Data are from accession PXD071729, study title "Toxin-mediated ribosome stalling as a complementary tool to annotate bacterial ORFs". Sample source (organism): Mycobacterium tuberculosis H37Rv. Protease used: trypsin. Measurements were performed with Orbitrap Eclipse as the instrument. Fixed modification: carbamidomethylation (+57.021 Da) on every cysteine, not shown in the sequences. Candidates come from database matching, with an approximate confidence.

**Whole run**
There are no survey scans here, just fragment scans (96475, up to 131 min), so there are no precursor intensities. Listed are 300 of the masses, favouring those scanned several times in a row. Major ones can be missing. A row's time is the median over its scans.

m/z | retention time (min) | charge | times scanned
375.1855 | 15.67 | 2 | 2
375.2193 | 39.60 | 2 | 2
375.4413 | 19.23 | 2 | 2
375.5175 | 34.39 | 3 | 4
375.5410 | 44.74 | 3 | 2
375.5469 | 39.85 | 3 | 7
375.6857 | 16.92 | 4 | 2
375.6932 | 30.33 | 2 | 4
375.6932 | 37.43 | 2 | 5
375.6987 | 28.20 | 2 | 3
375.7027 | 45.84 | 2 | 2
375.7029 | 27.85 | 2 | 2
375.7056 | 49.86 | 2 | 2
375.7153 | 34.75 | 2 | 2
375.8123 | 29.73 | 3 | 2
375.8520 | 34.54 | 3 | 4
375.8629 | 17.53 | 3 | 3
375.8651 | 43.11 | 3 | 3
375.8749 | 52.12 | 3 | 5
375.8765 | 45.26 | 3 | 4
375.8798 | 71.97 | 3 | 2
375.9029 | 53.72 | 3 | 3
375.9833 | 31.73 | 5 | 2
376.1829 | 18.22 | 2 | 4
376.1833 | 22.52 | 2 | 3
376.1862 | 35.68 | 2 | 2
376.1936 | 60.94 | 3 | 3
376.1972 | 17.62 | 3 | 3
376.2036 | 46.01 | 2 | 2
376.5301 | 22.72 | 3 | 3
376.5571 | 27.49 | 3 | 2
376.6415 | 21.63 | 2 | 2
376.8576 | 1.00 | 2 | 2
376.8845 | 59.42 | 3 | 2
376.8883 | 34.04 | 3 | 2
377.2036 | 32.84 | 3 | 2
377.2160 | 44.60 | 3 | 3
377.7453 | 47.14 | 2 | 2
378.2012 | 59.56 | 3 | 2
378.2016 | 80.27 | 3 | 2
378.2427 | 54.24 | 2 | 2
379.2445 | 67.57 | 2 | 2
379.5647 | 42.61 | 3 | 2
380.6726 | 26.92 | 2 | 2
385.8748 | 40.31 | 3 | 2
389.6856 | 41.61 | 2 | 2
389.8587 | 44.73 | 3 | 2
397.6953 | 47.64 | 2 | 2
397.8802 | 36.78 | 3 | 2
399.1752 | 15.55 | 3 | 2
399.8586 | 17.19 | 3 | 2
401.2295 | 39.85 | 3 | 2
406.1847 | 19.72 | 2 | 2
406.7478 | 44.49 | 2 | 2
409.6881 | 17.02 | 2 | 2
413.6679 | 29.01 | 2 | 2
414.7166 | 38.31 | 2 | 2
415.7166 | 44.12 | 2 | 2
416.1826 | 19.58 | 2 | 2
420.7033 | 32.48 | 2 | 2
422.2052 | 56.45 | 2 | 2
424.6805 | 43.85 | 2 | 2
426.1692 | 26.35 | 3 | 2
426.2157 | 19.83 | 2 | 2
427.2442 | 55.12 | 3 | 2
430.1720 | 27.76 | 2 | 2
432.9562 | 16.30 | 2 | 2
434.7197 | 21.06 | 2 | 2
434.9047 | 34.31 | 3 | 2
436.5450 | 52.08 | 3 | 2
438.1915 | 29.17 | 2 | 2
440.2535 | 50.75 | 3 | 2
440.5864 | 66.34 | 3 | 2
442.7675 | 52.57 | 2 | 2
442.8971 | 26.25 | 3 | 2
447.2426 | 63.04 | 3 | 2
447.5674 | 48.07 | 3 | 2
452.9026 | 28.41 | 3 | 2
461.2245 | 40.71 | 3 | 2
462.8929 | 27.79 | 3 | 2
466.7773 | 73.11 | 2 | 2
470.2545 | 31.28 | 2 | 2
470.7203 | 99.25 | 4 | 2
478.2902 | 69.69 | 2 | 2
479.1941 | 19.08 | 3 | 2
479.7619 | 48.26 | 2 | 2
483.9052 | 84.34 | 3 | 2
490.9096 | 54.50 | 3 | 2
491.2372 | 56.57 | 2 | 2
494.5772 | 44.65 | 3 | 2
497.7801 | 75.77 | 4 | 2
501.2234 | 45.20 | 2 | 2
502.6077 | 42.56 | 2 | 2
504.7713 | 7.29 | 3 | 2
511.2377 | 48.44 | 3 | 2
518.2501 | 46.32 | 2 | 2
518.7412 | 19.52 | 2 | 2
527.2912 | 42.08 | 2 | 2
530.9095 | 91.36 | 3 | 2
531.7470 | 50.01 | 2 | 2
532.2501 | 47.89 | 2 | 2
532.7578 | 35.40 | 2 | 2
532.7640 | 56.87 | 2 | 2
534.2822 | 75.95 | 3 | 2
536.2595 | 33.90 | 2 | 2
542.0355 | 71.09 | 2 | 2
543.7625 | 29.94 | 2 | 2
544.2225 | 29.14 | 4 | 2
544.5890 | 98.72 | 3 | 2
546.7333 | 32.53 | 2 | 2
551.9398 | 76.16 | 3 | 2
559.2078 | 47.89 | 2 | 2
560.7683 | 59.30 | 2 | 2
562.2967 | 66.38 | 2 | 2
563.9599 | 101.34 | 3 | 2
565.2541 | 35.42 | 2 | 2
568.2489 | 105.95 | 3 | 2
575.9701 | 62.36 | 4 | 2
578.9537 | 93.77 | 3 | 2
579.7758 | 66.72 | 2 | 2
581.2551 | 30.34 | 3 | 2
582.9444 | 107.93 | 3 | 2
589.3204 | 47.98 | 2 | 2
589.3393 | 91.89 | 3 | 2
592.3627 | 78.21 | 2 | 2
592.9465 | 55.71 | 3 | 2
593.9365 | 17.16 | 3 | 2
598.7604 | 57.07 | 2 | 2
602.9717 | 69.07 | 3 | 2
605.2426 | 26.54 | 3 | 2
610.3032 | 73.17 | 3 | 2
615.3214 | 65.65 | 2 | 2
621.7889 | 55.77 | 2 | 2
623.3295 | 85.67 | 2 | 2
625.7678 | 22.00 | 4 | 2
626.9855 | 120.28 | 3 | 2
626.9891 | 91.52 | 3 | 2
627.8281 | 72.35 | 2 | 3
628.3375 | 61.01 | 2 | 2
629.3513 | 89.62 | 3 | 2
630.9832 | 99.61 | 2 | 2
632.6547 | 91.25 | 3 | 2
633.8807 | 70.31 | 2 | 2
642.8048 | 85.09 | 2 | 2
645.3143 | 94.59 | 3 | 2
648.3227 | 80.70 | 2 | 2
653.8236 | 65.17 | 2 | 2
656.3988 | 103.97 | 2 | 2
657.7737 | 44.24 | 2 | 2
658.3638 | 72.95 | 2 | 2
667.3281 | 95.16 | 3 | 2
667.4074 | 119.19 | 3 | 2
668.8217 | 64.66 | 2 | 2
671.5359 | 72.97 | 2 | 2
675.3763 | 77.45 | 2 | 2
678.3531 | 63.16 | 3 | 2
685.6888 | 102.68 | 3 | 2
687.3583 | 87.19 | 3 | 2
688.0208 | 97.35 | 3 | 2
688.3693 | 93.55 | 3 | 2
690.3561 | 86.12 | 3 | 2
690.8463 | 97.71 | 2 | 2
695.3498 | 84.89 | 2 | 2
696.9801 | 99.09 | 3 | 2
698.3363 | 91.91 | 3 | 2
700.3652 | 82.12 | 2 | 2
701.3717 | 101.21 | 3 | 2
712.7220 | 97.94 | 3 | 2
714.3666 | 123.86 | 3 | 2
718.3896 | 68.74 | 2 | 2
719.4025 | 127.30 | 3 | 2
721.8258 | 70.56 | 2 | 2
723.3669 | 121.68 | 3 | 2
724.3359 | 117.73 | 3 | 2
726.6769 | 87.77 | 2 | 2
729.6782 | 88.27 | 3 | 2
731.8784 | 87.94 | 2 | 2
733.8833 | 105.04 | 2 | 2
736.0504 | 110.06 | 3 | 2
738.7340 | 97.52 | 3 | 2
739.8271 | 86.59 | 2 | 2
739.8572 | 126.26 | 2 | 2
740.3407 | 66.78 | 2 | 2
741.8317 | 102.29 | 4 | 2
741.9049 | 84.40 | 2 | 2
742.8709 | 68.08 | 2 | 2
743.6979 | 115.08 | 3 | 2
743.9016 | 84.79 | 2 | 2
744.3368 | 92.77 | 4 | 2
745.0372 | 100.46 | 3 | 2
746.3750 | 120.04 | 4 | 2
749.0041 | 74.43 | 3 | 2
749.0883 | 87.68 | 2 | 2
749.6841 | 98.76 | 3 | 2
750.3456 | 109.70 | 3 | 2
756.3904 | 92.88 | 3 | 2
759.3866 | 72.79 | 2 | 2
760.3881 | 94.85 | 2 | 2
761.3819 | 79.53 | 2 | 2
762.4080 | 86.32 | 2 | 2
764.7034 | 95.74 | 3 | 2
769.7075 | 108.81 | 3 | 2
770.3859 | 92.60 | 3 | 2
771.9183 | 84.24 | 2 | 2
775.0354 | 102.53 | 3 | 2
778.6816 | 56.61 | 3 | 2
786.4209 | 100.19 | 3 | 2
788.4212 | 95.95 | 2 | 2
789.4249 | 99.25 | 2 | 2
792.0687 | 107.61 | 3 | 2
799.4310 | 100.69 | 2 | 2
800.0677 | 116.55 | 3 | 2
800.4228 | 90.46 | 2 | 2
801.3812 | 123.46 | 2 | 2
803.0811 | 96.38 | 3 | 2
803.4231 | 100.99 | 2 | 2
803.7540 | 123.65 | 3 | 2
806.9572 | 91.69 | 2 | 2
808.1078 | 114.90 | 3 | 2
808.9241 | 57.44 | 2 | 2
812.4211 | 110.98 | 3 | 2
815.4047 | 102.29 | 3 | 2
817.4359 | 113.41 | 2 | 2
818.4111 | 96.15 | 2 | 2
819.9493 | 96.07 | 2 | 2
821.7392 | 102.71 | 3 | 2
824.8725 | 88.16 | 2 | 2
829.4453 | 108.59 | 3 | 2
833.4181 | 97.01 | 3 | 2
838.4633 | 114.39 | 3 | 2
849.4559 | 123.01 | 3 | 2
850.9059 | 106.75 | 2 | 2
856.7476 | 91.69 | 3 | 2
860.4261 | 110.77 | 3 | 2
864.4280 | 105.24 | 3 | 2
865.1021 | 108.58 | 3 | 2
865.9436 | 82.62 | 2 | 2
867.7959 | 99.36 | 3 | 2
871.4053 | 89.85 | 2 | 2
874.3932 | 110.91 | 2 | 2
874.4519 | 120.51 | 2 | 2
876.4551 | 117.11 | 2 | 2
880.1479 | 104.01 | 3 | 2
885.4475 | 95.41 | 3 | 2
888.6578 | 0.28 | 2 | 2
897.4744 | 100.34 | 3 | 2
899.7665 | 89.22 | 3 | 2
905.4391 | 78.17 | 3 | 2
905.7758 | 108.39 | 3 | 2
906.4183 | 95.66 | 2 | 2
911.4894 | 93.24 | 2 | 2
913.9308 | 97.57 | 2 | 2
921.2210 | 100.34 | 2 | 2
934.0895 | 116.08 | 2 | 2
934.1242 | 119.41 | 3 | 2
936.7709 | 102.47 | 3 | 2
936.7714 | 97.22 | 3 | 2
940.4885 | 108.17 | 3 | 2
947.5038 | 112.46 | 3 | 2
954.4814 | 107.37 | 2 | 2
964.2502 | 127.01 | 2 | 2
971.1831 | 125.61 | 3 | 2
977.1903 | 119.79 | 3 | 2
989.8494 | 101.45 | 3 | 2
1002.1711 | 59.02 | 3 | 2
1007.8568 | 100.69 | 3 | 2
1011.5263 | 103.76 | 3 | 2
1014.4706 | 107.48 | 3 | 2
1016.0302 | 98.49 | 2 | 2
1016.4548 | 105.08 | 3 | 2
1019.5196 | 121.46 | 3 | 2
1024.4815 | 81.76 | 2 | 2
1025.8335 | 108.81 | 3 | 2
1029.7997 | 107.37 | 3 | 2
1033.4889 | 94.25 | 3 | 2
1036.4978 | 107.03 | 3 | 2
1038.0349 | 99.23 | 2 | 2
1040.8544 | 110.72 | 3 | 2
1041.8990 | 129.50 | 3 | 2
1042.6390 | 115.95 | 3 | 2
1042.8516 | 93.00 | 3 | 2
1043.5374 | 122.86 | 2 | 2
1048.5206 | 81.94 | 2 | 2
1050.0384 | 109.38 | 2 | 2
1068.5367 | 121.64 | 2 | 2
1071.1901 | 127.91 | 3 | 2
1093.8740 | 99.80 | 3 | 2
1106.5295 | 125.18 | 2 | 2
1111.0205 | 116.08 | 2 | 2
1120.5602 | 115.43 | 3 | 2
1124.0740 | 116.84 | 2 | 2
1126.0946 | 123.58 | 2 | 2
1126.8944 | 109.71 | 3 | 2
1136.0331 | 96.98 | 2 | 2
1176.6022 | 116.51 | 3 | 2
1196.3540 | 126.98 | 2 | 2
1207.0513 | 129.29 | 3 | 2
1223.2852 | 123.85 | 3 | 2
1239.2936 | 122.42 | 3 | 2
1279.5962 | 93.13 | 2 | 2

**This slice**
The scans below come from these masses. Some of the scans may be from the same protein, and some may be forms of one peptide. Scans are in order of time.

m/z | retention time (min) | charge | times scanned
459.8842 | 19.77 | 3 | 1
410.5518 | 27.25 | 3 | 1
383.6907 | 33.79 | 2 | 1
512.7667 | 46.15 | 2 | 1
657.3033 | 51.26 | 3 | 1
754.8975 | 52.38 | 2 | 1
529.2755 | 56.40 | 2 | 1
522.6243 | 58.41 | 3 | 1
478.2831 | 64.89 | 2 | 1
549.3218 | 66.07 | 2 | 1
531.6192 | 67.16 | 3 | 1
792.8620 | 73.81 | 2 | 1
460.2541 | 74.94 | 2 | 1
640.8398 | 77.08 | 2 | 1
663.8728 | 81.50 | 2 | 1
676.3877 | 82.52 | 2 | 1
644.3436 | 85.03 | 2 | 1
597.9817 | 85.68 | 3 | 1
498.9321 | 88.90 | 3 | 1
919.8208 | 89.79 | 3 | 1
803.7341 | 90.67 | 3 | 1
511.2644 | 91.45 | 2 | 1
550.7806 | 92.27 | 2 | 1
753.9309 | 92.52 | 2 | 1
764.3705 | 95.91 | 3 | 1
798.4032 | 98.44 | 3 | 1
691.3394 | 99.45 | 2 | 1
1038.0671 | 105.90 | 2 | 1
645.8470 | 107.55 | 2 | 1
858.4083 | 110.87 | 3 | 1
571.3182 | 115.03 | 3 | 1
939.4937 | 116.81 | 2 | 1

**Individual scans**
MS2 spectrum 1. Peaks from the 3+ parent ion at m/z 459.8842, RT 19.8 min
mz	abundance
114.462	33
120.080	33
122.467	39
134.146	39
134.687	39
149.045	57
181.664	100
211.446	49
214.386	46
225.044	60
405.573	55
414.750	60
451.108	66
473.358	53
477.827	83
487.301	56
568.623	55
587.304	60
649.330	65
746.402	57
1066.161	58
Candidates: {"GM[Oxidation]GGGQQQMSRPK": "strong, 90%"}
Fragment ions:
| m/z | ion |
|---|---|
| 487.301 | y4 |
| 587.304 | y11++ |
| 746.402 | y6 |

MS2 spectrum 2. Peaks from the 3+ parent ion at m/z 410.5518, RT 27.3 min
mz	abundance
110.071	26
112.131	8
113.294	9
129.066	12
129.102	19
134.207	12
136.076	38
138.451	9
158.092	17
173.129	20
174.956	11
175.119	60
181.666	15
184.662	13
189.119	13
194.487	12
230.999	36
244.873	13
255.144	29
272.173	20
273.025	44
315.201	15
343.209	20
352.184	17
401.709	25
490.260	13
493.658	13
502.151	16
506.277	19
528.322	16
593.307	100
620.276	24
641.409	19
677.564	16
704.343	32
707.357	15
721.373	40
Candidates: not identified

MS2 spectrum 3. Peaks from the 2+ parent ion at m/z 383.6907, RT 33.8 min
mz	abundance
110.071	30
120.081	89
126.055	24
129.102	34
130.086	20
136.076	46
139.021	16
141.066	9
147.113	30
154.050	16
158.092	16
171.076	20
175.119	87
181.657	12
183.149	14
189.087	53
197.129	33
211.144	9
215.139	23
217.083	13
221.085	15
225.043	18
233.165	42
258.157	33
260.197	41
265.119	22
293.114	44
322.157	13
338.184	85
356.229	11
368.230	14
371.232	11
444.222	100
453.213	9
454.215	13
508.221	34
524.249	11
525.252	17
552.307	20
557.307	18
Candidates: no confident match

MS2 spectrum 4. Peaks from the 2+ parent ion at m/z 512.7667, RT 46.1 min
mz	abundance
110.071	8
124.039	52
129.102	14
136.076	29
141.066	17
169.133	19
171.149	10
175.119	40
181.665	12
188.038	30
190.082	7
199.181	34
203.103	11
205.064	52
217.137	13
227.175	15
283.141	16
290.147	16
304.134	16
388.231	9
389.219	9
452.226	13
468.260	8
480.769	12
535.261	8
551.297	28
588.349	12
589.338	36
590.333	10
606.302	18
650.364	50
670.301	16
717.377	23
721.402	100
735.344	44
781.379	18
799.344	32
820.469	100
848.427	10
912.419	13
Candidates: {"GM[Oxidation]VAVNYVR": "very strong, 99%"}
Fragment ions:
| m/z | ion |
|---|---|
| 136.076 | Imm-Y |
| 141.066 | b2-CH4SO |
| 175.119 | y1 |
| 205.064 | b2 |
| 304.134 | b3 |
| 480.769 | precursor-CH4SO++ |
| 551.297 | y4 |
| 650.364 | y5 |
| 721.402 | y6 |
| 820.469 | y7 |

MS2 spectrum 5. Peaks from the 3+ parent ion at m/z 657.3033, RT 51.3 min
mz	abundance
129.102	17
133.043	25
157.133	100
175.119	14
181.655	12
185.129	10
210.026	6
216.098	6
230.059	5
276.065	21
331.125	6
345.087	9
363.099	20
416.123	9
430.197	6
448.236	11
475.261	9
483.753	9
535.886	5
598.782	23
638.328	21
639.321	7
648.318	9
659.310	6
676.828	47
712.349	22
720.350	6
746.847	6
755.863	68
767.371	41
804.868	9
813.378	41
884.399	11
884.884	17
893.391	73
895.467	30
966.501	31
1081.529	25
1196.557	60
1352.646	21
Candidates: {"AICDSAGVDDAKEYNSVR": "very strong, 99%"}
Fragment ions:
| m/z | ion |
|---|---|
| 133.043 | Imm-C(cam) |
| 157.133 | a2 |
| 175.119 | y1 |
| 185.129 | b2 |
| 216.098 | int. SAG |
| 276.065 | int. CD |
| 331.125 | int. DSAG |
| 345.087 | int. CDS-H2O |
| 363.099 | int. CDS |
| 430.197 | int. DDAK |
| 448.236 | y7++ |
| 475.261 | y4 |
| 483.753 | y8++ |
| 598.782 | y10++ |
| 638.328 | y5 |
| 648.318 | y11++ |
| 676.828 | y12++ |
| 712.349 | y13++ |
| 755.863 | y14++ |
| 767.371 | y6 |
| 804.868 | y15-NH3++ |
| 813.378 | y15++ |
| 884.884 | y16-NH3++ |
| 893.391 | y16++ |
| 895.467 | y7 |
| 966.501 | y8 |
| 1081.529 | y9 |
| 1196.557 | y10 |
| 1352.646 | y12 |

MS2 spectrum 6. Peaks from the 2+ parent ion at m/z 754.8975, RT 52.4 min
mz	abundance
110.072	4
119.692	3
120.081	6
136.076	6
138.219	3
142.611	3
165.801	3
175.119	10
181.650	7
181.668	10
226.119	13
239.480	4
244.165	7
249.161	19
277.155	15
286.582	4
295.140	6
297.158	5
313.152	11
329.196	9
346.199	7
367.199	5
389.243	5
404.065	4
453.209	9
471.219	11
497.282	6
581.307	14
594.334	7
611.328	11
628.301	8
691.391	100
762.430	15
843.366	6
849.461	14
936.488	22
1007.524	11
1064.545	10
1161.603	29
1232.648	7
Candidates: {"LYAPGASSAPPPAPGR": "very strong, 99%"}
Fragment ions:
| m/z | ion |
|---|---|
| 136.076 | Imm-Y |
| 175.119 | y1 |
| 226.119 | int. APG |
| 249.161 | a2 |
| 277.155 | b2 |
| 297.158 | int. APGA |
| 313.152 | int. PGAS |
| 329.196 | y3 |
| 471.219 | int. PGASSA |
| 497.282 | y5 |
| 581.307 | y13++ |
| 594.334 | y6 |
| 691.391 | y7 |
| 762.430 | y8 |
| 849.461 | y9 |
| 936.488 | y10 |
| 1007.524 | y11 |
| 1064.545 | y12 |
| 1161.603 | y13 |
| 1232.648 | y14 |

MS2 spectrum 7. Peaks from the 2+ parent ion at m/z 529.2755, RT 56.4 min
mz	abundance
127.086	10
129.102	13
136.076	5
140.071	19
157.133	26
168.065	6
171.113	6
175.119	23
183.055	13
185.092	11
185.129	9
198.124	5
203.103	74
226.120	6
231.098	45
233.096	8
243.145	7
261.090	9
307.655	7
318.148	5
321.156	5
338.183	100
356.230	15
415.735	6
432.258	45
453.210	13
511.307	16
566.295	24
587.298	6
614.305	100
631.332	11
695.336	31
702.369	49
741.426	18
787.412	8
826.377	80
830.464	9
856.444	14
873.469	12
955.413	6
Candidates: not identified
Part of the spectrum fits: TEMELDYR (2+), giving y1 175.119, b2 231.098, y2 338.183, y3 453.210, y4 566.295, y5 695.336, y6 826.377, y7 955.413

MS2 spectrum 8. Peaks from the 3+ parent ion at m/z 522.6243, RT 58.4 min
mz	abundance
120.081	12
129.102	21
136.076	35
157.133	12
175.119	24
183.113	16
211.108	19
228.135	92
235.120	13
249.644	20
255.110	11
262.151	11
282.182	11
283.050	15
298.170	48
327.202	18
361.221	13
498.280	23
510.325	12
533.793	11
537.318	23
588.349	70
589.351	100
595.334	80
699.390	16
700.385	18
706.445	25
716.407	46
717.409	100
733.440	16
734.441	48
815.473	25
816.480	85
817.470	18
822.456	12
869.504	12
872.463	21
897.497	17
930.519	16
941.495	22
Candidates: {"GGSAVKPFAGVPHVSR": "very strong, 99%"}
Fragment ions:
| m/z | ion |
|---|---|
| 120.081 | Imm-F |
| 175.119 | y1 |
| 249.644 | y4++ |
| 255.110 | b4-H2O |
| 262.151 | y2 |
| 298.170 | y5++ |
| 361.221 | y3 |
| 498.280 | y4 |
| 533.793 | y10++ |
| 595.334 | y5 |
| 717.409 | y14-H2O++ |
| 822.456 | y8 |
| 872.463 | b10 |
Probably mixed in: LNVQGGVLSR (2+), giving b2 228.135, b3 327.202, y6 588.349, y7 716.407, y8 815.473

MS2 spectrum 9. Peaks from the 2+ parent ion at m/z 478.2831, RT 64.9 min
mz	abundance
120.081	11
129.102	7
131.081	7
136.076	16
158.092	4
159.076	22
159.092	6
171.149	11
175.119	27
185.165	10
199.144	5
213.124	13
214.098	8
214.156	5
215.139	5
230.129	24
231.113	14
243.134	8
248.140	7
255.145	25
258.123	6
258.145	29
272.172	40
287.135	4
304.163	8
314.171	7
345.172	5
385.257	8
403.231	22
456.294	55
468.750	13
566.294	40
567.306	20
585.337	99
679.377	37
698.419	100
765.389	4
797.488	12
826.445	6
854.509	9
Candidates: {"TGVIEALPR": "very strong, 99%"}
Fragment ions:
| m/z | ion |
|---|---|
| 131.081 | a2 |
| 158.092 | y1-NH3 |
| 159.076 | b2 |
| 175.119 | y1 |
| 215.139 | int. IE-CO |
| 243.134 | int. IE |
| 255.145 | y2-NH3 |
| 258.145 | b3 |
| 272.172 | y2 |
| 314.171 | int. IEA |
| 385.257 | y3 |
| 456.294 | y4 |
| 585.337 | y5 |
| 698.419 | y6 |
| 797.488 | y7 |
| 854.509 | y8 |
Probably mixed in: QFLYVER (2+), giving y2 304.163, y3 403.231, y4 566.294, y5 679.377, y6 826.445

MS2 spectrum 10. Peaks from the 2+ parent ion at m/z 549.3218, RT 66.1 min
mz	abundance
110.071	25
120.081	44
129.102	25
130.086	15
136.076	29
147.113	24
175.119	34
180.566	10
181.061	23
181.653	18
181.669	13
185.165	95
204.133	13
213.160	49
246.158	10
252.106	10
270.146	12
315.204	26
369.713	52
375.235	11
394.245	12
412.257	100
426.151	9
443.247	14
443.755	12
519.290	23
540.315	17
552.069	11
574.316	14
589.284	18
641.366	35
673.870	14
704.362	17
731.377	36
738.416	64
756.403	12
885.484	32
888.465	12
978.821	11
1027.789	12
Candidates: {"IVFPTGAPPAK": "very strong, 99%"}
Fragment ions:
| m/z | ion |
|---|---|
| 120.081 | Imm-F |
| 129.102 | y1-H2O |
| 130.086 | y1-NH3 |
| 147.113 | y1 |
| 185.165 | a2 |
| 213.160 | b2 |
| 315.204 | y3 |
| 369.713 | y8++ |
| 394.245 | y4-H2O |
| 412.257 | y4 |
| 443.247 | y9++ |
| 540.315 | y6 |
| 641.366 | y7 |
| 738.416 | y8 |
| 885.484 | y9 |

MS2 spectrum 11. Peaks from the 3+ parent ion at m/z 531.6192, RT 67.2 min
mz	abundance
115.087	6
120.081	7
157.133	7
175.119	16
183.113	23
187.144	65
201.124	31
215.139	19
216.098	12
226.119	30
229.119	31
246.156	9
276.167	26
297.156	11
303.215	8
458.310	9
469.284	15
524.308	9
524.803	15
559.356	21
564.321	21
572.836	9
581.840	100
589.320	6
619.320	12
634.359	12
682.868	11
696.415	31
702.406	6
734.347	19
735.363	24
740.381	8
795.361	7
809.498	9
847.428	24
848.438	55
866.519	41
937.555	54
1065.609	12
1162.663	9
Candidates: {"LDSDPQAGLHTLVAR": "very strong, 99%"}
Fragment ions:
| m/z | ion |
|---|---|
| 175.119 | y1 |
| 187.144 | int. TL-CO |
| 201.124 | a2 |
| 215.139 | int. TL |
| 226.119 | int. PQ |
| 229.119 | b2 |
| 246.156 | y2 |
| 297.156 | int. PQA |
| 458.310 | y4 |
| 469.284 | y9++ |
| 524.308 | y10-H2O++ |
| 524.803 | y10-NH3++ |
| 559.356 | y5 |
| 572.836 | y11-H2O++ |
| 581.840 | y11++ |
| 682.868 | y13++ |
| 696.415 | y6 |
| 740.381 | y14++ |
| 809.498 | y7 |
| 866.519 | y8 |
| 937.555 | y9 |
| 1065.609 | y10 |
| 1162.663 | y11 |

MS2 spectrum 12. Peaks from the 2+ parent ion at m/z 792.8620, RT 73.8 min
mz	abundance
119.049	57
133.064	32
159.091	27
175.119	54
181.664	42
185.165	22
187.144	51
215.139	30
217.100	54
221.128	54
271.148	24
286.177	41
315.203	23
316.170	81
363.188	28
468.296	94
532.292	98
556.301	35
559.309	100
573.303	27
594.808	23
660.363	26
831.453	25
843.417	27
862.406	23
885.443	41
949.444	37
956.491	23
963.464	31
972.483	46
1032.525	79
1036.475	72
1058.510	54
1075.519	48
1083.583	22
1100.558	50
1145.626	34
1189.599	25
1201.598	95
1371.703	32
Candidates: {"TFGGWSSAGSDPM[Oxidation]LR": "strong, 90%"}
Fragment ions:
| m/z | ion |
|---|---|
| 159.091 | Imm-W |
| 175.119 | y1 |
| 221.128 | a2 |
| 468.296 | y4-CH4SO |
| 532.292 | y4 |
| 862.406 | y8 |
| 885.443 | y9-CH4SO |
| 949.444 | y9 |
| 972.483 | y10-CH4SO |
| 1036.475 | y10 |
Probably mixed in: TIAVTGSIATDHLMR (2+), giving b2 215.139, b3 286.177, y4 556.301, y7 843.417, y10 1100.558, y11 1201.598, y13 1371.703

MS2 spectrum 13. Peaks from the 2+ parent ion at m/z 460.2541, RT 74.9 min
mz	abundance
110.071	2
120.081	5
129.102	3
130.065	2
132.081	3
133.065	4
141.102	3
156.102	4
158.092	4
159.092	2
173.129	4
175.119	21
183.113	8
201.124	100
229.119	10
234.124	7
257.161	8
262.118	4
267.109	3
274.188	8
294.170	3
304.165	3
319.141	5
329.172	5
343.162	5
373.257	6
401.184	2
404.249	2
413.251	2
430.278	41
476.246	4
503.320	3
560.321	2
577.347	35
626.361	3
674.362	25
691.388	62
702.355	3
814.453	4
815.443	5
Candidates: {"DLNFGVVR": "very strong, 99%"}
Fragment ions:
| m/z | ion |
|---|---|
| 120.081 | Imm-F |
| 158.092 | y1-NH3 |
| 175.119 | y1 |
| 201.124 | a2 |
| 229.119 | b2 |
| 234.124 | int. NF-CO |
| 257.161 | y2-NH3 |
| 262.118 | int. NF |
| 274.188 | y2 |
| 304.165 | int. FGV |
| 319.141 | int. NFG |
| 343.162 | b3 |
| 373.257 | y3 |
| 413.251 | y4-NH3 |
| 430.278 | y4 |
| 560.321 | y5-NH3 |
| 577.347 | y5 |
| 674.362 | y6-NH3 |
| 691.388 | y6 |

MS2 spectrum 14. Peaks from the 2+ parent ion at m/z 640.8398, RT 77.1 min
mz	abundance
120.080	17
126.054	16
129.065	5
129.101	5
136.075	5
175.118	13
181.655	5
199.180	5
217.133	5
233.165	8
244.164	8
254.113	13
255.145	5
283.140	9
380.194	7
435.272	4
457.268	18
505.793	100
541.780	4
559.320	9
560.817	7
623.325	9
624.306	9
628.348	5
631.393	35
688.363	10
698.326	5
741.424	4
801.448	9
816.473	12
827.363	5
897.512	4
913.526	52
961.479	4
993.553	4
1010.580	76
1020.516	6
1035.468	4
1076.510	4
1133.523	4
Candidates: {"FLGINNM[Oxidation]LTNK": "weak, 40%", "FLREQRAM[Oxidation]GR picked at isotope +1": "very weak, 15%"}
More than one sequence is compatible with the scan.
Fragment ions (top candidate):
| m/z | ion |
|---|---|
| 120.080 | Imm-F |
| 129.101 | y1-H2O |
| 233.165 | a2 |
| 457.268 | y4-H2O |
| 1020.516 | b9 |
Probably mixed in: FGDCLEGDLVR (2+), giving y1 175.118, y5 559.320, y6 688.363, y7 801.448, y8 961.479, y9 1076.510, y10 1133.523

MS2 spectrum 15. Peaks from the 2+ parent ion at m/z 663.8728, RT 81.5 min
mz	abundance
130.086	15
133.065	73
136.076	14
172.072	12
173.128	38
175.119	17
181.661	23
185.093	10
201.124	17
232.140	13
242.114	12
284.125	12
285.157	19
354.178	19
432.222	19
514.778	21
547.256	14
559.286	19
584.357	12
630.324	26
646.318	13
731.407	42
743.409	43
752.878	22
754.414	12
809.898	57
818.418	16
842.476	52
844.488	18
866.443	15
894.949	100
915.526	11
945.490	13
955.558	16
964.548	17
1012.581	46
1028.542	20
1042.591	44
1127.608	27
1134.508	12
Candidates: {"NGLSIVIAPEGTR": "very strong, 99%"}
Fragment ions:
| m/z | ion |
|---|---|
| 172.072 | b2 |
| 175.119 | y1 |
| 284.125 | int. PEG |
| 285.157 | b3 |
| 354.178 | b4-H2O |
| 559.286 | y5 |
| 630.324 | y6 |
| 743.409 | y7 |
| 842.476 | y8 |
| 955.558 | y9 |
| 1042.591 | y10 |
Probably mixed in: TVDPAISVAALDR (2+), giving b2 201.124, y7 731.407, y8 844.488, y9 915.526, y10 1012.581, y11 1127.608

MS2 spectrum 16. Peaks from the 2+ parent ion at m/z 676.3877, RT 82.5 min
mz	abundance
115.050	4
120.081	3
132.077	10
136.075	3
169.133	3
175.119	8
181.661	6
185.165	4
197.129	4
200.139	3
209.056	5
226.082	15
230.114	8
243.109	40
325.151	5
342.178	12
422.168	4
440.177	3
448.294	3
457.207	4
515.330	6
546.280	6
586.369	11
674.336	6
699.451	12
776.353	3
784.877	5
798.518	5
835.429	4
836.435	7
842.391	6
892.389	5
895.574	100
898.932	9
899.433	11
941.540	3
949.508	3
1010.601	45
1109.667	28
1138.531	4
Candidates: {"NQVDPVIAGALVR": "very strong, 99%"}
Fragment ions:
| m/z | ion |
|---|---|
| 169.133 | int. PV-CO |
| 175.119 | y1 |
| 197.129 | int. PV |
| 226.082 | b2-NH3 |
| 243.109 | b2 |
| 325.151 | b3-NH3 |
| 342.178 | b3 |
| 440.177 | b4-NH3 |
| 448.294 | y9++ |
| 457.207 | b4 |
| 515.330 | y5 |
| 586.369 | y6 |
| 699.451 | y7 |
| 798.518 | y8 |
| 895.574 | y9 |
| 1010.601 | y10 |
| 1109.667 | y11 |

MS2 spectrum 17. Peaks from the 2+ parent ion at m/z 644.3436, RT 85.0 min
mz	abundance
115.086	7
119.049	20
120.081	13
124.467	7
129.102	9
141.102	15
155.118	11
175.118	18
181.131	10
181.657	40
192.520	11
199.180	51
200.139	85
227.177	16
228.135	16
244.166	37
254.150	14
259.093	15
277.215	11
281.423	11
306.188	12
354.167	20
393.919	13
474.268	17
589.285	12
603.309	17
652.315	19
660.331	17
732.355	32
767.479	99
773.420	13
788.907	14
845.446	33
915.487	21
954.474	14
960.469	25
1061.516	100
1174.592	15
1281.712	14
Candidates: {"LLTDLEEIGER": "very strong, 99%"}
Fragment ions:
| m/z | ion |
|---|---|
| 175.118 | y1 |
| 199.180 | a2 |
| 227.177 | b2 |
| 474.268 | y4 |
| 603.309 | y5 |
| 732.355 | y6 |
| 845.446 | y7 |
| 960.469 | y8 |
| 1061.516 | y9 |
| 1174.592 | y10 |

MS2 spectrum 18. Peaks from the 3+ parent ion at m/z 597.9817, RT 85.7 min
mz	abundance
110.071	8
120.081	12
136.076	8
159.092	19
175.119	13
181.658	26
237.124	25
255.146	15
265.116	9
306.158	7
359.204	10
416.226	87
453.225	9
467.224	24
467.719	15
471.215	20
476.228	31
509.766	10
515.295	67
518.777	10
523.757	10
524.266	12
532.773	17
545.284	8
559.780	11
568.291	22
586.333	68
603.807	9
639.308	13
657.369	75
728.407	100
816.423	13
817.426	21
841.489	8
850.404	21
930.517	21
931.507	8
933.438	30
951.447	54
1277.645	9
Candidates: {"WFHPAPNTLAAAVGSPR": "very strong, 99%"}
Fragment ions:
| m/z | ion |
|---|---|
| 110.071 | Imm-H |
| 120.081 | Imm-F |
| 159.092 | Imm-W |
| 175.119 | y1 |
| 255.146 | y2-NH3 |
| 306.158 | a2 |
| 359.204 | y3 |
| 416.226 | y4 |
| 453.225 | int. FHPA |
| 467.224 | b8-H2O++ |
| 467.719 | b8-NH3++ |
| 471.215 | b3 |
| 476.228 | b8++ |
| 515.295 | y5 |
| 532.773 | b9++ |
| 559.780 | b10-NH3++ |
| 568.291 | b10++ |
| 586.333 | y6 |
| 603.807 | b11++ |
| 639.308 | b5 |
| 657.369 | y7 |
| 728.407 | y8 |
| 841.489 | y9 |
| 850.404 | b7 |
| 933.438 | b8-H2O |
| 951.447 | b8 |
| 1277.645 | b12 |

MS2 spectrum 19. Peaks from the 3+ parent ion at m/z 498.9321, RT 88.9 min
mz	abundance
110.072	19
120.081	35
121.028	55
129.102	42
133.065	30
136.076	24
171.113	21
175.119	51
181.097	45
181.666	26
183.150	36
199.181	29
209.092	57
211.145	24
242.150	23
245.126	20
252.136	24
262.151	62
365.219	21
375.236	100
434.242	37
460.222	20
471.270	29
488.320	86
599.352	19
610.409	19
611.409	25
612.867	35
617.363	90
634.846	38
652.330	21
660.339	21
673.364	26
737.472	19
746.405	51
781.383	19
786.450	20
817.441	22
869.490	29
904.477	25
Candidates: {"EPPPGLSAEELLSR": "very strong, 99%"}
Fragment ions:
| m/z | ion |
|---|---|
| 171.113 | int. GL |
| 175.119 | y1 |
| 209.092 | b2-H2O |
| 245.126 | y2-NH3 |
| 252.136 | int. PPG |
| 262.151 | y2 |
| 365.219 | int. PPGL |
| 375.236 | y3 |
| 460.222 | b5-H2O |
| 488.320 | y4 |
| 599.352 | y5-H2O |
| 617.363 | y5 |
| 634.846 | y12++ |
| 660.339 | b7-H2O |
| 746.405 | y6 |
| 817.441 | y7 |
| 904.477 | y8 |

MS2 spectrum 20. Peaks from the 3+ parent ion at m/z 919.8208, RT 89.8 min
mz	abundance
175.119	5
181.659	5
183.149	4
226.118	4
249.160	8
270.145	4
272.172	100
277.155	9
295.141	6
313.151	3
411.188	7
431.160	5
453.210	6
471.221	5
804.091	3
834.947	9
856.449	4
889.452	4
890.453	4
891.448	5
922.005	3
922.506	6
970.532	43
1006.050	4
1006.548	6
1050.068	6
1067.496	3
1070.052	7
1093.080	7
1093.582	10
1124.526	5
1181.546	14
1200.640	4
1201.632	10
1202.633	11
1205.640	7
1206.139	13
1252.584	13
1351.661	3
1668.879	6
Compared with scan 6, the neutral mass is about 1248.66 Da heavier. Recurring here: scan 6's b2 and y1. Moved by the same mass, divided by the ion's charge: that scan's y13++ to 1205.640 (y24++ here).
Candidates: {"LYAPGASSAPPPAPGRPSAQVWLVDPR": "strong, 90%"}
Fragment ions:
| m/z | ion |
|---|---|
| 175.119 | y1 |
| 226.118 | int. APG |
| 249.160 | a2 |
| 272.172 | y2 |
| 277.155 | b2 |
| 313.151 | int. PGAS |
| 471.221 | int. PGASSA |
| 804.091 | y24+++ |
| 922.005 | y17++ |
| 922.506 | y17++ isotope |
| 970.532 | y18++ |
| 1006.050 | y19++ |
| 1006.548 | y19++ isotope |
| 1093.080 | y21++ |
| 1093.582 | y21++ isotope |
| 1205.640 | y24++ |
| 1206.139 | y24++ isotope |
Probably mixed in: SISISVAGGGGGFGAAGGFGGR (2+), giving y14 1124.526, y15 1181.546, y16 1252.584, y17 1351.661

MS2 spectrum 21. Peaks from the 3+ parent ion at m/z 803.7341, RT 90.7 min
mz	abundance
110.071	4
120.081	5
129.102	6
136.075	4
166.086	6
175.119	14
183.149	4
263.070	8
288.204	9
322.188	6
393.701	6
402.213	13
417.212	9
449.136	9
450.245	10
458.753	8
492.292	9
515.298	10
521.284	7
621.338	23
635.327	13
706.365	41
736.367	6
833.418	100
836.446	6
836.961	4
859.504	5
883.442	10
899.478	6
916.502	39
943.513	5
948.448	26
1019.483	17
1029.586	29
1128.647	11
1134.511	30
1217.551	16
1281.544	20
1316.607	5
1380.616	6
Candidates: {"ALHQANAPLLVM[Oxidation]DADPDEGFIR": "very strong, 99%"}
Fragment ions:
| m/z | ion |
|---|---|
| 110.071 | Imm-H |
| 120.081 | Imm-F |
| 175.119 | y1 |
| 263.070 | int. M[Oxidation]D |
| 288.204 | y2 |
| 322.188 | b3 |
| 393.701 | b8-NH3++ |
| 402.213 | b8++ |
| 417.212 | y7++ |
| 449.136 | int. M[Oxidation]DAD |
| 450.245 | b4 |
| 458.753 | b9++ |
| 492.292 | y4 |
| 515.298 | b10++ |
| 521.284 | b5 |
| 621.338 | y5 |
| 635.327 | b6 |
| 706.365 | b7 |
| 736.367 | y6 |
| 833.418 | y7 |
| 899.478 | b9-NH3 |
| 916.502 | b9 |
| 948.448 | y8 |
| 1019.483 | y9 |
| 1029.586 | b10 |
| 1128.647 | b11 |
| 1134.511 | y10 |
| 1217.551 | y11-CH4SO |
| 1281.544 | y11 |
| 1316.607 | y12-CH4SO |
| 1380.616 | y12 |

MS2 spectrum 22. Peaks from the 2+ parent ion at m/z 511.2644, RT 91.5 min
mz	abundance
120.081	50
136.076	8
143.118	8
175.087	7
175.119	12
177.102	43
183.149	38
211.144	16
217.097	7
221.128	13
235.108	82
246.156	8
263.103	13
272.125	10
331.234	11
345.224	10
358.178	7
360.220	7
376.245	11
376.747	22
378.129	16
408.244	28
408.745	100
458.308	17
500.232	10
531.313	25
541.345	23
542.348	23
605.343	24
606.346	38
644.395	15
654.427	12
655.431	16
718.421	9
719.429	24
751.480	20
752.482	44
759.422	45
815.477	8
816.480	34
Candidates: {"DFDIAEALK": "very strong, 99%"}
Fragment ions:
| m/z | ion |
|---|---|
| 120.081 | Imm-F |
| 235.108 | a2 |
| 263.103 | b2 |
| 272.125 | int. AEA |
| 331.234 | y3 |
| 378.129 | b3 |
| 531.313 | y5 |
| 644.395 | y6 |
| 759.422 | y7 |
Probably mixed in: GFPLM[Oxidation]LVAR (2+), giving y1 175.119, y2 246.156, y3 345.224, y4 458.308, y5 605.343, y7 815.477

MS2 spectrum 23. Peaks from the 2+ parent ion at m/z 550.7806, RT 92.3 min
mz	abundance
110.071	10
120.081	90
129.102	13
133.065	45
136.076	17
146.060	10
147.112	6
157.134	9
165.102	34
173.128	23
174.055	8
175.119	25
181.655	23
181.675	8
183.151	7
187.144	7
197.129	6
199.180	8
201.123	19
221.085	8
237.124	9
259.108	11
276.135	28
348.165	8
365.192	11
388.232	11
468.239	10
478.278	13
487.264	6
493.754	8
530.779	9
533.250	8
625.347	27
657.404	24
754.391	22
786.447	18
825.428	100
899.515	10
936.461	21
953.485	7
Candidates: {"FQAEFLW[Trp->Kynurenin]R": "strong, 90%"}
Fragment ions:
| m/z | ion |
|---|---|
| 120.081 | Imm-F |
| 175.119 | y1 |
| 259.108 | b2-NH3 |
| 276.135 | b2 |
| 348.165 | y2-NH3 |
| 365.192 | y2 |
| 468.239 | y7-H2O++ |
| 478.278 | y3 |
| 625.347 | y4 |
| 754.391 | y5 |
| 825.428 | y6 |
| 936.461 | y7-NH3 |
| 953.485 | y7 |

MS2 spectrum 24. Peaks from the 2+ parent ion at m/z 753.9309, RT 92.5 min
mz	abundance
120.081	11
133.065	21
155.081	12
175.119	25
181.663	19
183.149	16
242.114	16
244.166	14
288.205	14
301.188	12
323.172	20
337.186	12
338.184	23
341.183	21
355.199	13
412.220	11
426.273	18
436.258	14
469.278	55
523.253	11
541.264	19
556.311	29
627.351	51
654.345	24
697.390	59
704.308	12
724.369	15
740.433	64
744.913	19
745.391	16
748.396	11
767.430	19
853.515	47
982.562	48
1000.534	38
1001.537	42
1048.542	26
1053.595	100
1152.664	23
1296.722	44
Candidates: {"LPGSVAEILASPAGPK": "very strong, 99%"}
Fragment ions:
| m/z | ion |
|---|---|
| 155.081 | int. PG |
| 183.149 | a2 |
| 242.114 | int. PGS |
| 244.166 | y2 |
| 301.188 | y3 |
| 323.172 | int. PAGP |
| 337.186 | b4-H2O |
| 341.183 | int. PGSV |
| 355.199 | b4 |
| 412.220 | int. PGSVA |
| 436.258 | b5-H2O |
| 469.278 | y5 |
| 541.264 | int. PGSVAE |
| 556.311 | y6 |
| 627.351 | y7 |
| 654.345 | b7 |
| 697.390 | y15++ |
| 740.433 | y8 |
| 767.430 | b8 |
| 853.515 | y9 |
| 982.562 | y10 |
| 1053.595 | y11 |
| 1152.664 | y12 |
| 1296.722 | y14 |

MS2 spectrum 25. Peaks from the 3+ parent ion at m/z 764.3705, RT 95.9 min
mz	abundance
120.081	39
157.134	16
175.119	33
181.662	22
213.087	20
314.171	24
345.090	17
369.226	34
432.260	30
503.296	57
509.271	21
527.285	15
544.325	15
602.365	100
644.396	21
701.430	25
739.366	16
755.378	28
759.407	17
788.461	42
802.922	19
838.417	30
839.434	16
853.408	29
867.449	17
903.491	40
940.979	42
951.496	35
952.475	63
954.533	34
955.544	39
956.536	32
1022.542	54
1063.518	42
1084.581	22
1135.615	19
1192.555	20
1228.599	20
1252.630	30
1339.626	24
Candidates: {"PALGSTPDNVFECDSVVAAVSR": "very strong, 99%"}
Fragment ions:
| m/z | ion |
|---|---|
| 120.081 | Imm-F |
| 175.119 | y1 |
| 213.087 | int. PD |
| 432.260 | y4 |
| 503.296 | y5 |
| 509.271 | b6-H2O |
| 527.285 | b6 |
| 602.365 | y6 |
| 701.430 | y7 |
| 739.366 | b8 |
| 788.461 | y8 |
| 853.408 | b9 |
| 903.491 | y9 |
| 952.475 | b10 |
| 1063.518 | y10 |
| 1192.555 | y11 |
| 1228.599 | b12 |
| 1339.626 | y12 |

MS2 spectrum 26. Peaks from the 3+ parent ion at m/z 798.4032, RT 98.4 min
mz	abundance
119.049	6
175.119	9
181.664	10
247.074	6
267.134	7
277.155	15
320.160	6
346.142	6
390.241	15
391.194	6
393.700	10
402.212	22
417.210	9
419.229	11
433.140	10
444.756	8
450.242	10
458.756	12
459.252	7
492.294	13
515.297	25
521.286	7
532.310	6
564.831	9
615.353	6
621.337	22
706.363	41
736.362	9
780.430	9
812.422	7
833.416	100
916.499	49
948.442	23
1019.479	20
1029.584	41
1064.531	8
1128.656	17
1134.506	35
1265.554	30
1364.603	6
Against scan 21, the neutral mass is about 15.99 Da lighter. Recurring here: scan 21's y4, y5, y6, y7, y7++, y8, y9 and y10. Shifted by that mass: that scan's y11 to 1265.554, y12 to 1364.603.
Candidates: {"ALHQANAPLLVMDADPDEGFIR": "very strong, 99%"}
Fragment ions:
| m/z | ion |
|---|---|
| 175.119 | y1 |
| 247.074 | int. MD |
| 346.142 | int. VMD |
| 393.700 | b8-NH3++ |
| 402.212 | b8++ |
| 417.210 | y7++ |
| 433.140 | int. MDAD |
| 450.242 | b4 |
| 458.756 | b9++ |
| 492.294 | y4 |
| 515.297 | b10++ |
| 521.286 | b5 |
| 564.831 | b11++ |
| 621.337 | y5 |
| 706.363 | b7 |
| 736.362 | y6 |
| 833.416 | y7 |
| 916.499 | b9 |
| 948.442 | y8 |
| 1019.479 | y9 |
| 1029.584 | b10 |
| 1128.656 | b11 |
| 1134.506 | y10 |
| 1265.554 | y11 |
| 1364.603 | y12 |

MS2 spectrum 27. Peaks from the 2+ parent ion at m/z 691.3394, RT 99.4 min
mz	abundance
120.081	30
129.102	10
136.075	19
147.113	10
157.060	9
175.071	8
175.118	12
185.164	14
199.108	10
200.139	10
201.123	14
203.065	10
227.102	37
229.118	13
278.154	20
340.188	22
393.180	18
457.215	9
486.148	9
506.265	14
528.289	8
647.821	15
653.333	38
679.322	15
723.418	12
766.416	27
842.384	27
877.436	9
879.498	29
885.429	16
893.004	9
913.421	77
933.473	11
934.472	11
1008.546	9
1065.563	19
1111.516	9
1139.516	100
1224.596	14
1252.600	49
Candidates: {"SDNGELLFLDMK": "very strong, 99%"}
Fragment ions:
| m/z | ion |
|---|---|
| 120.081 | Imm-F |
| 129.102 | y1-H2O |
| 147.113 | y1 |
| 175.071 | a2 |
| 203.065 | b2 |
| 278.154 | y2 |
| 393.180 | y3 |
| 486.148 | b5-NH3 |
| 506.265 | y4 |
| 647.821 | y11++ |
| 653.333 | y5 |
| 766.416 | y6 |
| 879.498 | y7 |
| 1008.546 | y8 |
| 1065.563 | y9 |

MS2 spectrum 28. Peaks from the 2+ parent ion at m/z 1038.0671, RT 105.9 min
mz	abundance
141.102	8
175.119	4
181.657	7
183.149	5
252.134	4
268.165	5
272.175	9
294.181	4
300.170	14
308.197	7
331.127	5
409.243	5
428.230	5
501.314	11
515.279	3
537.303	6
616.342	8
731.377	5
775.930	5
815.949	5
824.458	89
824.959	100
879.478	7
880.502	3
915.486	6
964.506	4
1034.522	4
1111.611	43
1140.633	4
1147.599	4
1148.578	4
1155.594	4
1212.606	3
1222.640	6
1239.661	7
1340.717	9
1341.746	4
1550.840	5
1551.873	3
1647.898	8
Candidates: {"LWQPPLTQPVAIDDLVNR": "very strong, 99%"}
Fragment ions:
| m/z | ion |
|---|---|
| 175.119 | y1 |
| 268.165 | int. PVA |
| 272.175 | a2 |
| 300.170 | b2 |
| 308.197 | int. PPL |
| 409.243 | int. PPLT |
| 428.230 | b3 |
| 501.314 | y4 |
| 537.303 | int. PPLTQ |
| 616.342 | y5 |
| 775.930 | y14++ |
| 815.949 | y15-NH3++ |
| 824.458 | y15++ |
| 824.959 | y15++ isotope |
| 879.478 | y16-H2O++ |
| 915.486 | y8 |
| 1111.611 | y10 |
| 1222.640 | y11-NH3 |
| 1239.661 | y11 |
| 1340.717 | y12 |
| 1550.840 | y14 |
| 1647.898 | y15 |

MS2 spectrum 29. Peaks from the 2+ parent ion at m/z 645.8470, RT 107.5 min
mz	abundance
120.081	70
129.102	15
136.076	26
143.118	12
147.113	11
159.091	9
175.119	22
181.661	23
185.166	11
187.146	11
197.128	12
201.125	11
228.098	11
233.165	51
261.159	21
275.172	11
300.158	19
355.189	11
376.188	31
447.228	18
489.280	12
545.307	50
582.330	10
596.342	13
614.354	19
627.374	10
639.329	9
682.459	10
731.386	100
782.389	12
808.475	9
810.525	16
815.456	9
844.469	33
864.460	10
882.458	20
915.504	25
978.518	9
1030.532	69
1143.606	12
Candidates: {"FLDALWGEIAR": "very strong, 99%"}
Fragment ions:
| m/z | ion |
|---|---|
| 120.081 | Imm-F |
| 159.091 | Imm-W |
| 175.119 | y1 |
| 233.165 | a2 |
| 261.159 | b2 |
| 300.158 | int. LDA |
| 376.188 | b3 |
| 447.228 | b4 |
| 545.307 | y5 |
| 731.386 | y6 |
| 844.469 | y7 |
| 915.504 | y8 |
| 1030.532 | y9 |
| 1143.606 | y10 |

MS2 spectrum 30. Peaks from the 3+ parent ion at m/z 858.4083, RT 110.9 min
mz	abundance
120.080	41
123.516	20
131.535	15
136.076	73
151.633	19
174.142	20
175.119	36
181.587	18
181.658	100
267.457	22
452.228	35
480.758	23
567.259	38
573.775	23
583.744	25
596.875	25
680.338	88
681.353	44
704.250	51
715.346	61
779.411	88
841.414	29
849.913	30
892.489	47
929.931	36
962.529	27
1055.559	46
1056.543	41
Candidates: {"FGGEAGPVPDDGFGDVYLVIDNYR picked at isotope +1": "strong, 90%"}
Fragment ions:
| m/z | ion |
|---|---|
| 120.080 | Imm-F |
| 136.076 | Imm-Y |
| 175.119 | y1 |
| 452.228 | y3 |
| 567.259 | y4 |
| 680.338 | y5 |
| 715.346 | b8 |
| 779.411 | y6 |
| 892.489 | y7 |
| 1055.559 | y8 |

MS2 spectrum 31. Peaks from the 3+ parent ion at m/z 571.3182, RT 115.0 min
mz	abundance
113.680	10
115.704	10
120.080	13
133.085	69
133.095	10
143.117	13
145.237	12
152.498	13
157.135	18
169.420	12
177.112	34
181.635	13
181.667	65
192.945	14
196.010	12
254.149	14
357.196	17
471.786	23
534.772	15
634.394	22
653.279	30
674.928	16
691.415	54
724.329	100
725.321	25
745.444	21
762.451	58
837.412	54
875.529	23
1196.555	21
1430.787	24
Candidates: {"HASDIEAIIAGFVVAAK": "strong, 90%"}
Fragment ions:
| m/z | ion |
|---|---|
| 120.080 | Imm-F |
| 634.394 | y6 |
| 691.415 | y7 |
| 724.329 | b7 |
| 762.451 | y8 |
| 837.412 | b8 |
| 875.529 | y9 |

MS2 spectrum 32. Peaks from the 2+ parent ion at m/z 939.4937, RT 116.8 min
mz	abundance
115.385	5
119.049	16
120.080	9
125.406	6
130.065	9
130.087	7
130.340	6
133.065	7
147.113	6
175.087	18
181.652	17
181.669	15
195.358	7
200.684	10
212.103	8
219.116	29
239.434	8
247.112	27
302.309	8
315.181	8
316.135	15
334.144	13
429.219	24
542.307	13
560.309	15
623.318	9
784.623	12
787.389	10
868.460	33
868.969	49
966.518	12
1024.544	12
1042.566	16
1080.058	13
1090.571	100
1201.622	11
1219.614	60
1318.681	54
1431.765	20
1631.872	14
Candidates: {"M[Oxidation]VSLLVEPWYALVGER": "strong, 90%"}
Fragment ions:
| m/z | ion |
|---|---|
| 219.116 | a2 |
| 247.112 | b2 |
| 316.135 | b3-H2O |
| 334.144 | b3 |
| 429.219 | b4-H2O |
| 542.307 | b5-H2O |
| 560.309 | b5 |
| 1090.571 | y9 |
| 1219.614 | y10 |
| 1318.681 | y11 |
| 1431.765 | y12 |
| 1631.872 | y14 |

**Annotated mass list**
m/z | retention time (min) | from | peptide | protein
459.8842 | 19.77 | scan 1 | GM[Oxidation]GGGQQQMSRPK | eccC5
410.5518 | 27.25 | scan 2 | unassigned | -
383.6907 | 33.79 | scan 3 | unassigned | -
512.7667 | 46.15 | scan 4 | GM[Oxidation]VAVNYVR | eccC5
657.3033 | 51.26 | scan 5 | AICDSAGVDDAKEYNSVR | eccC5
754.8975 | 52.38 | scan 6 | LYAPGASSAPPPAPGR | eccC5
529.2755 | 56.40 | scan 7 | unassigned | -
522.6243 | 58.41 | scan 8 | GGSAVKPFAGVPHVSR | eccC5
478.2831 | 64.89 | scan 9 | TGVIEALPR | eccC5
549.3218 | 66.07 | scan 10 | IVFPTGAPPAK | lpqT
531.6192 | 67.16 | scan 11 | LDSDPQAGLHTLVAR | eccC5
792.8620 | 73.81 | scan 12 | TFGGWSSAGSDPM[Oxidation]LR | eccC5
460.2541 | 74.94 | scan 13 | DLNFGVVR | eccC5
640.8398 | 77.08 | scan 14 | FLGINNM[Oxidation]LTNK (only a guess) | plsC, if the peptide is right
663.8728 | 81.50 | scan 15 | NGLSIVIAPEGTR | plsC
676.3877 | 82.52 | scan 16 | NQVDPVIAGALVR | plsC
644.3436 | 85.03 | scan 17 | LLTDLEEIGER | plsC
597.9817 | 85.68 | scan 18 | WFHPAPNTLAAAVGSPR | eccC5
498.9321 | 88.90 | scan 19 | EPPPGLSAEELLSR | eccC5
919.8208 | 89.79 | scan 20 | LYAPGASSAPPPAPGRPSAQVWLVDPR | eccC5
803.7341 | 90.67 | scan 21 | ALHQANAPLLVM[Oxidation]DADPDEGFIR | eccC5
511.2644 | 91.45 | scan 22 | DFDIAEALK | lpqT
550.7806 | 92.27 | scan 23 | FQAEFLW[Trp->Kynurenin]R | eccC5
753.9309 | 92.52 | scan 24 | LPGSVAEILASPAGPK | plsC
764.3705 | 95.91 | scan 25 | PALGSTPDNVFECDSVVAAVSR | eccC5
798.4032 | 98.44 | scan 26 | ALHQANAPLLVMDADPDEGFIR | eccC5
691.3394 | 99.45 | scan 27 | SDNGELLFLDMK | eccC5
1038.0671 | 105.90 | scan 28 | LWQPPLTQPVAIDDLVNR | eccC5
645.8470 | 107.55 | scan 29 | FLDALWGEIAR | eccC5
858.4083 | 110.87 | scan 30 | FGGEAGPVPDDGFGDVYLVIDNYR picked at isotope +1 | eccC5
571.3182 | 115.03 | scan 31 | HASDIEAIIAGFVVAAK | lpqT
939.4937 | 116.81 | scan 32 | M[Oxidation]VSLLVEPWYALVGER | eccC5

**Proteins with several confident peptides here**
- Scans 1, 4, 5, 6, 8, 9, 11, 12, 13, 18, 19, 20, 21, 23, 25, 26, 27, 28, 29, 30 and 32: 20 peptides of ESX-5 secretion system protein EccC5 (eccC5, P9WNA5). These scans cover residues 87-99, 131-147, 157-164, 212-227, 370-378, 473-484, 534-549, 564-574, 577-594, 707-714, 810-827, 969-992, 1069-1114, 1198-1224, 1261-1274 and 1322-1358 of its 1391 residues.
- Scans 10, 22 and 31: 3 peptides of Putative lipoprotein LpqT (lpqT, P9WK59). These scans cover residues 126-134, 181-191 and 210-226 of its 226 residues.
- Scans 15, 16, 17 and 24: 4 peptides of Phospholipid/glycerol acyltransferase domain-containing protein (plsC, I6YDI9). These scans cover residues 22-37, 104-114, 335-347 and 397-409 of its 580 residues. Scan 14 may belong here too.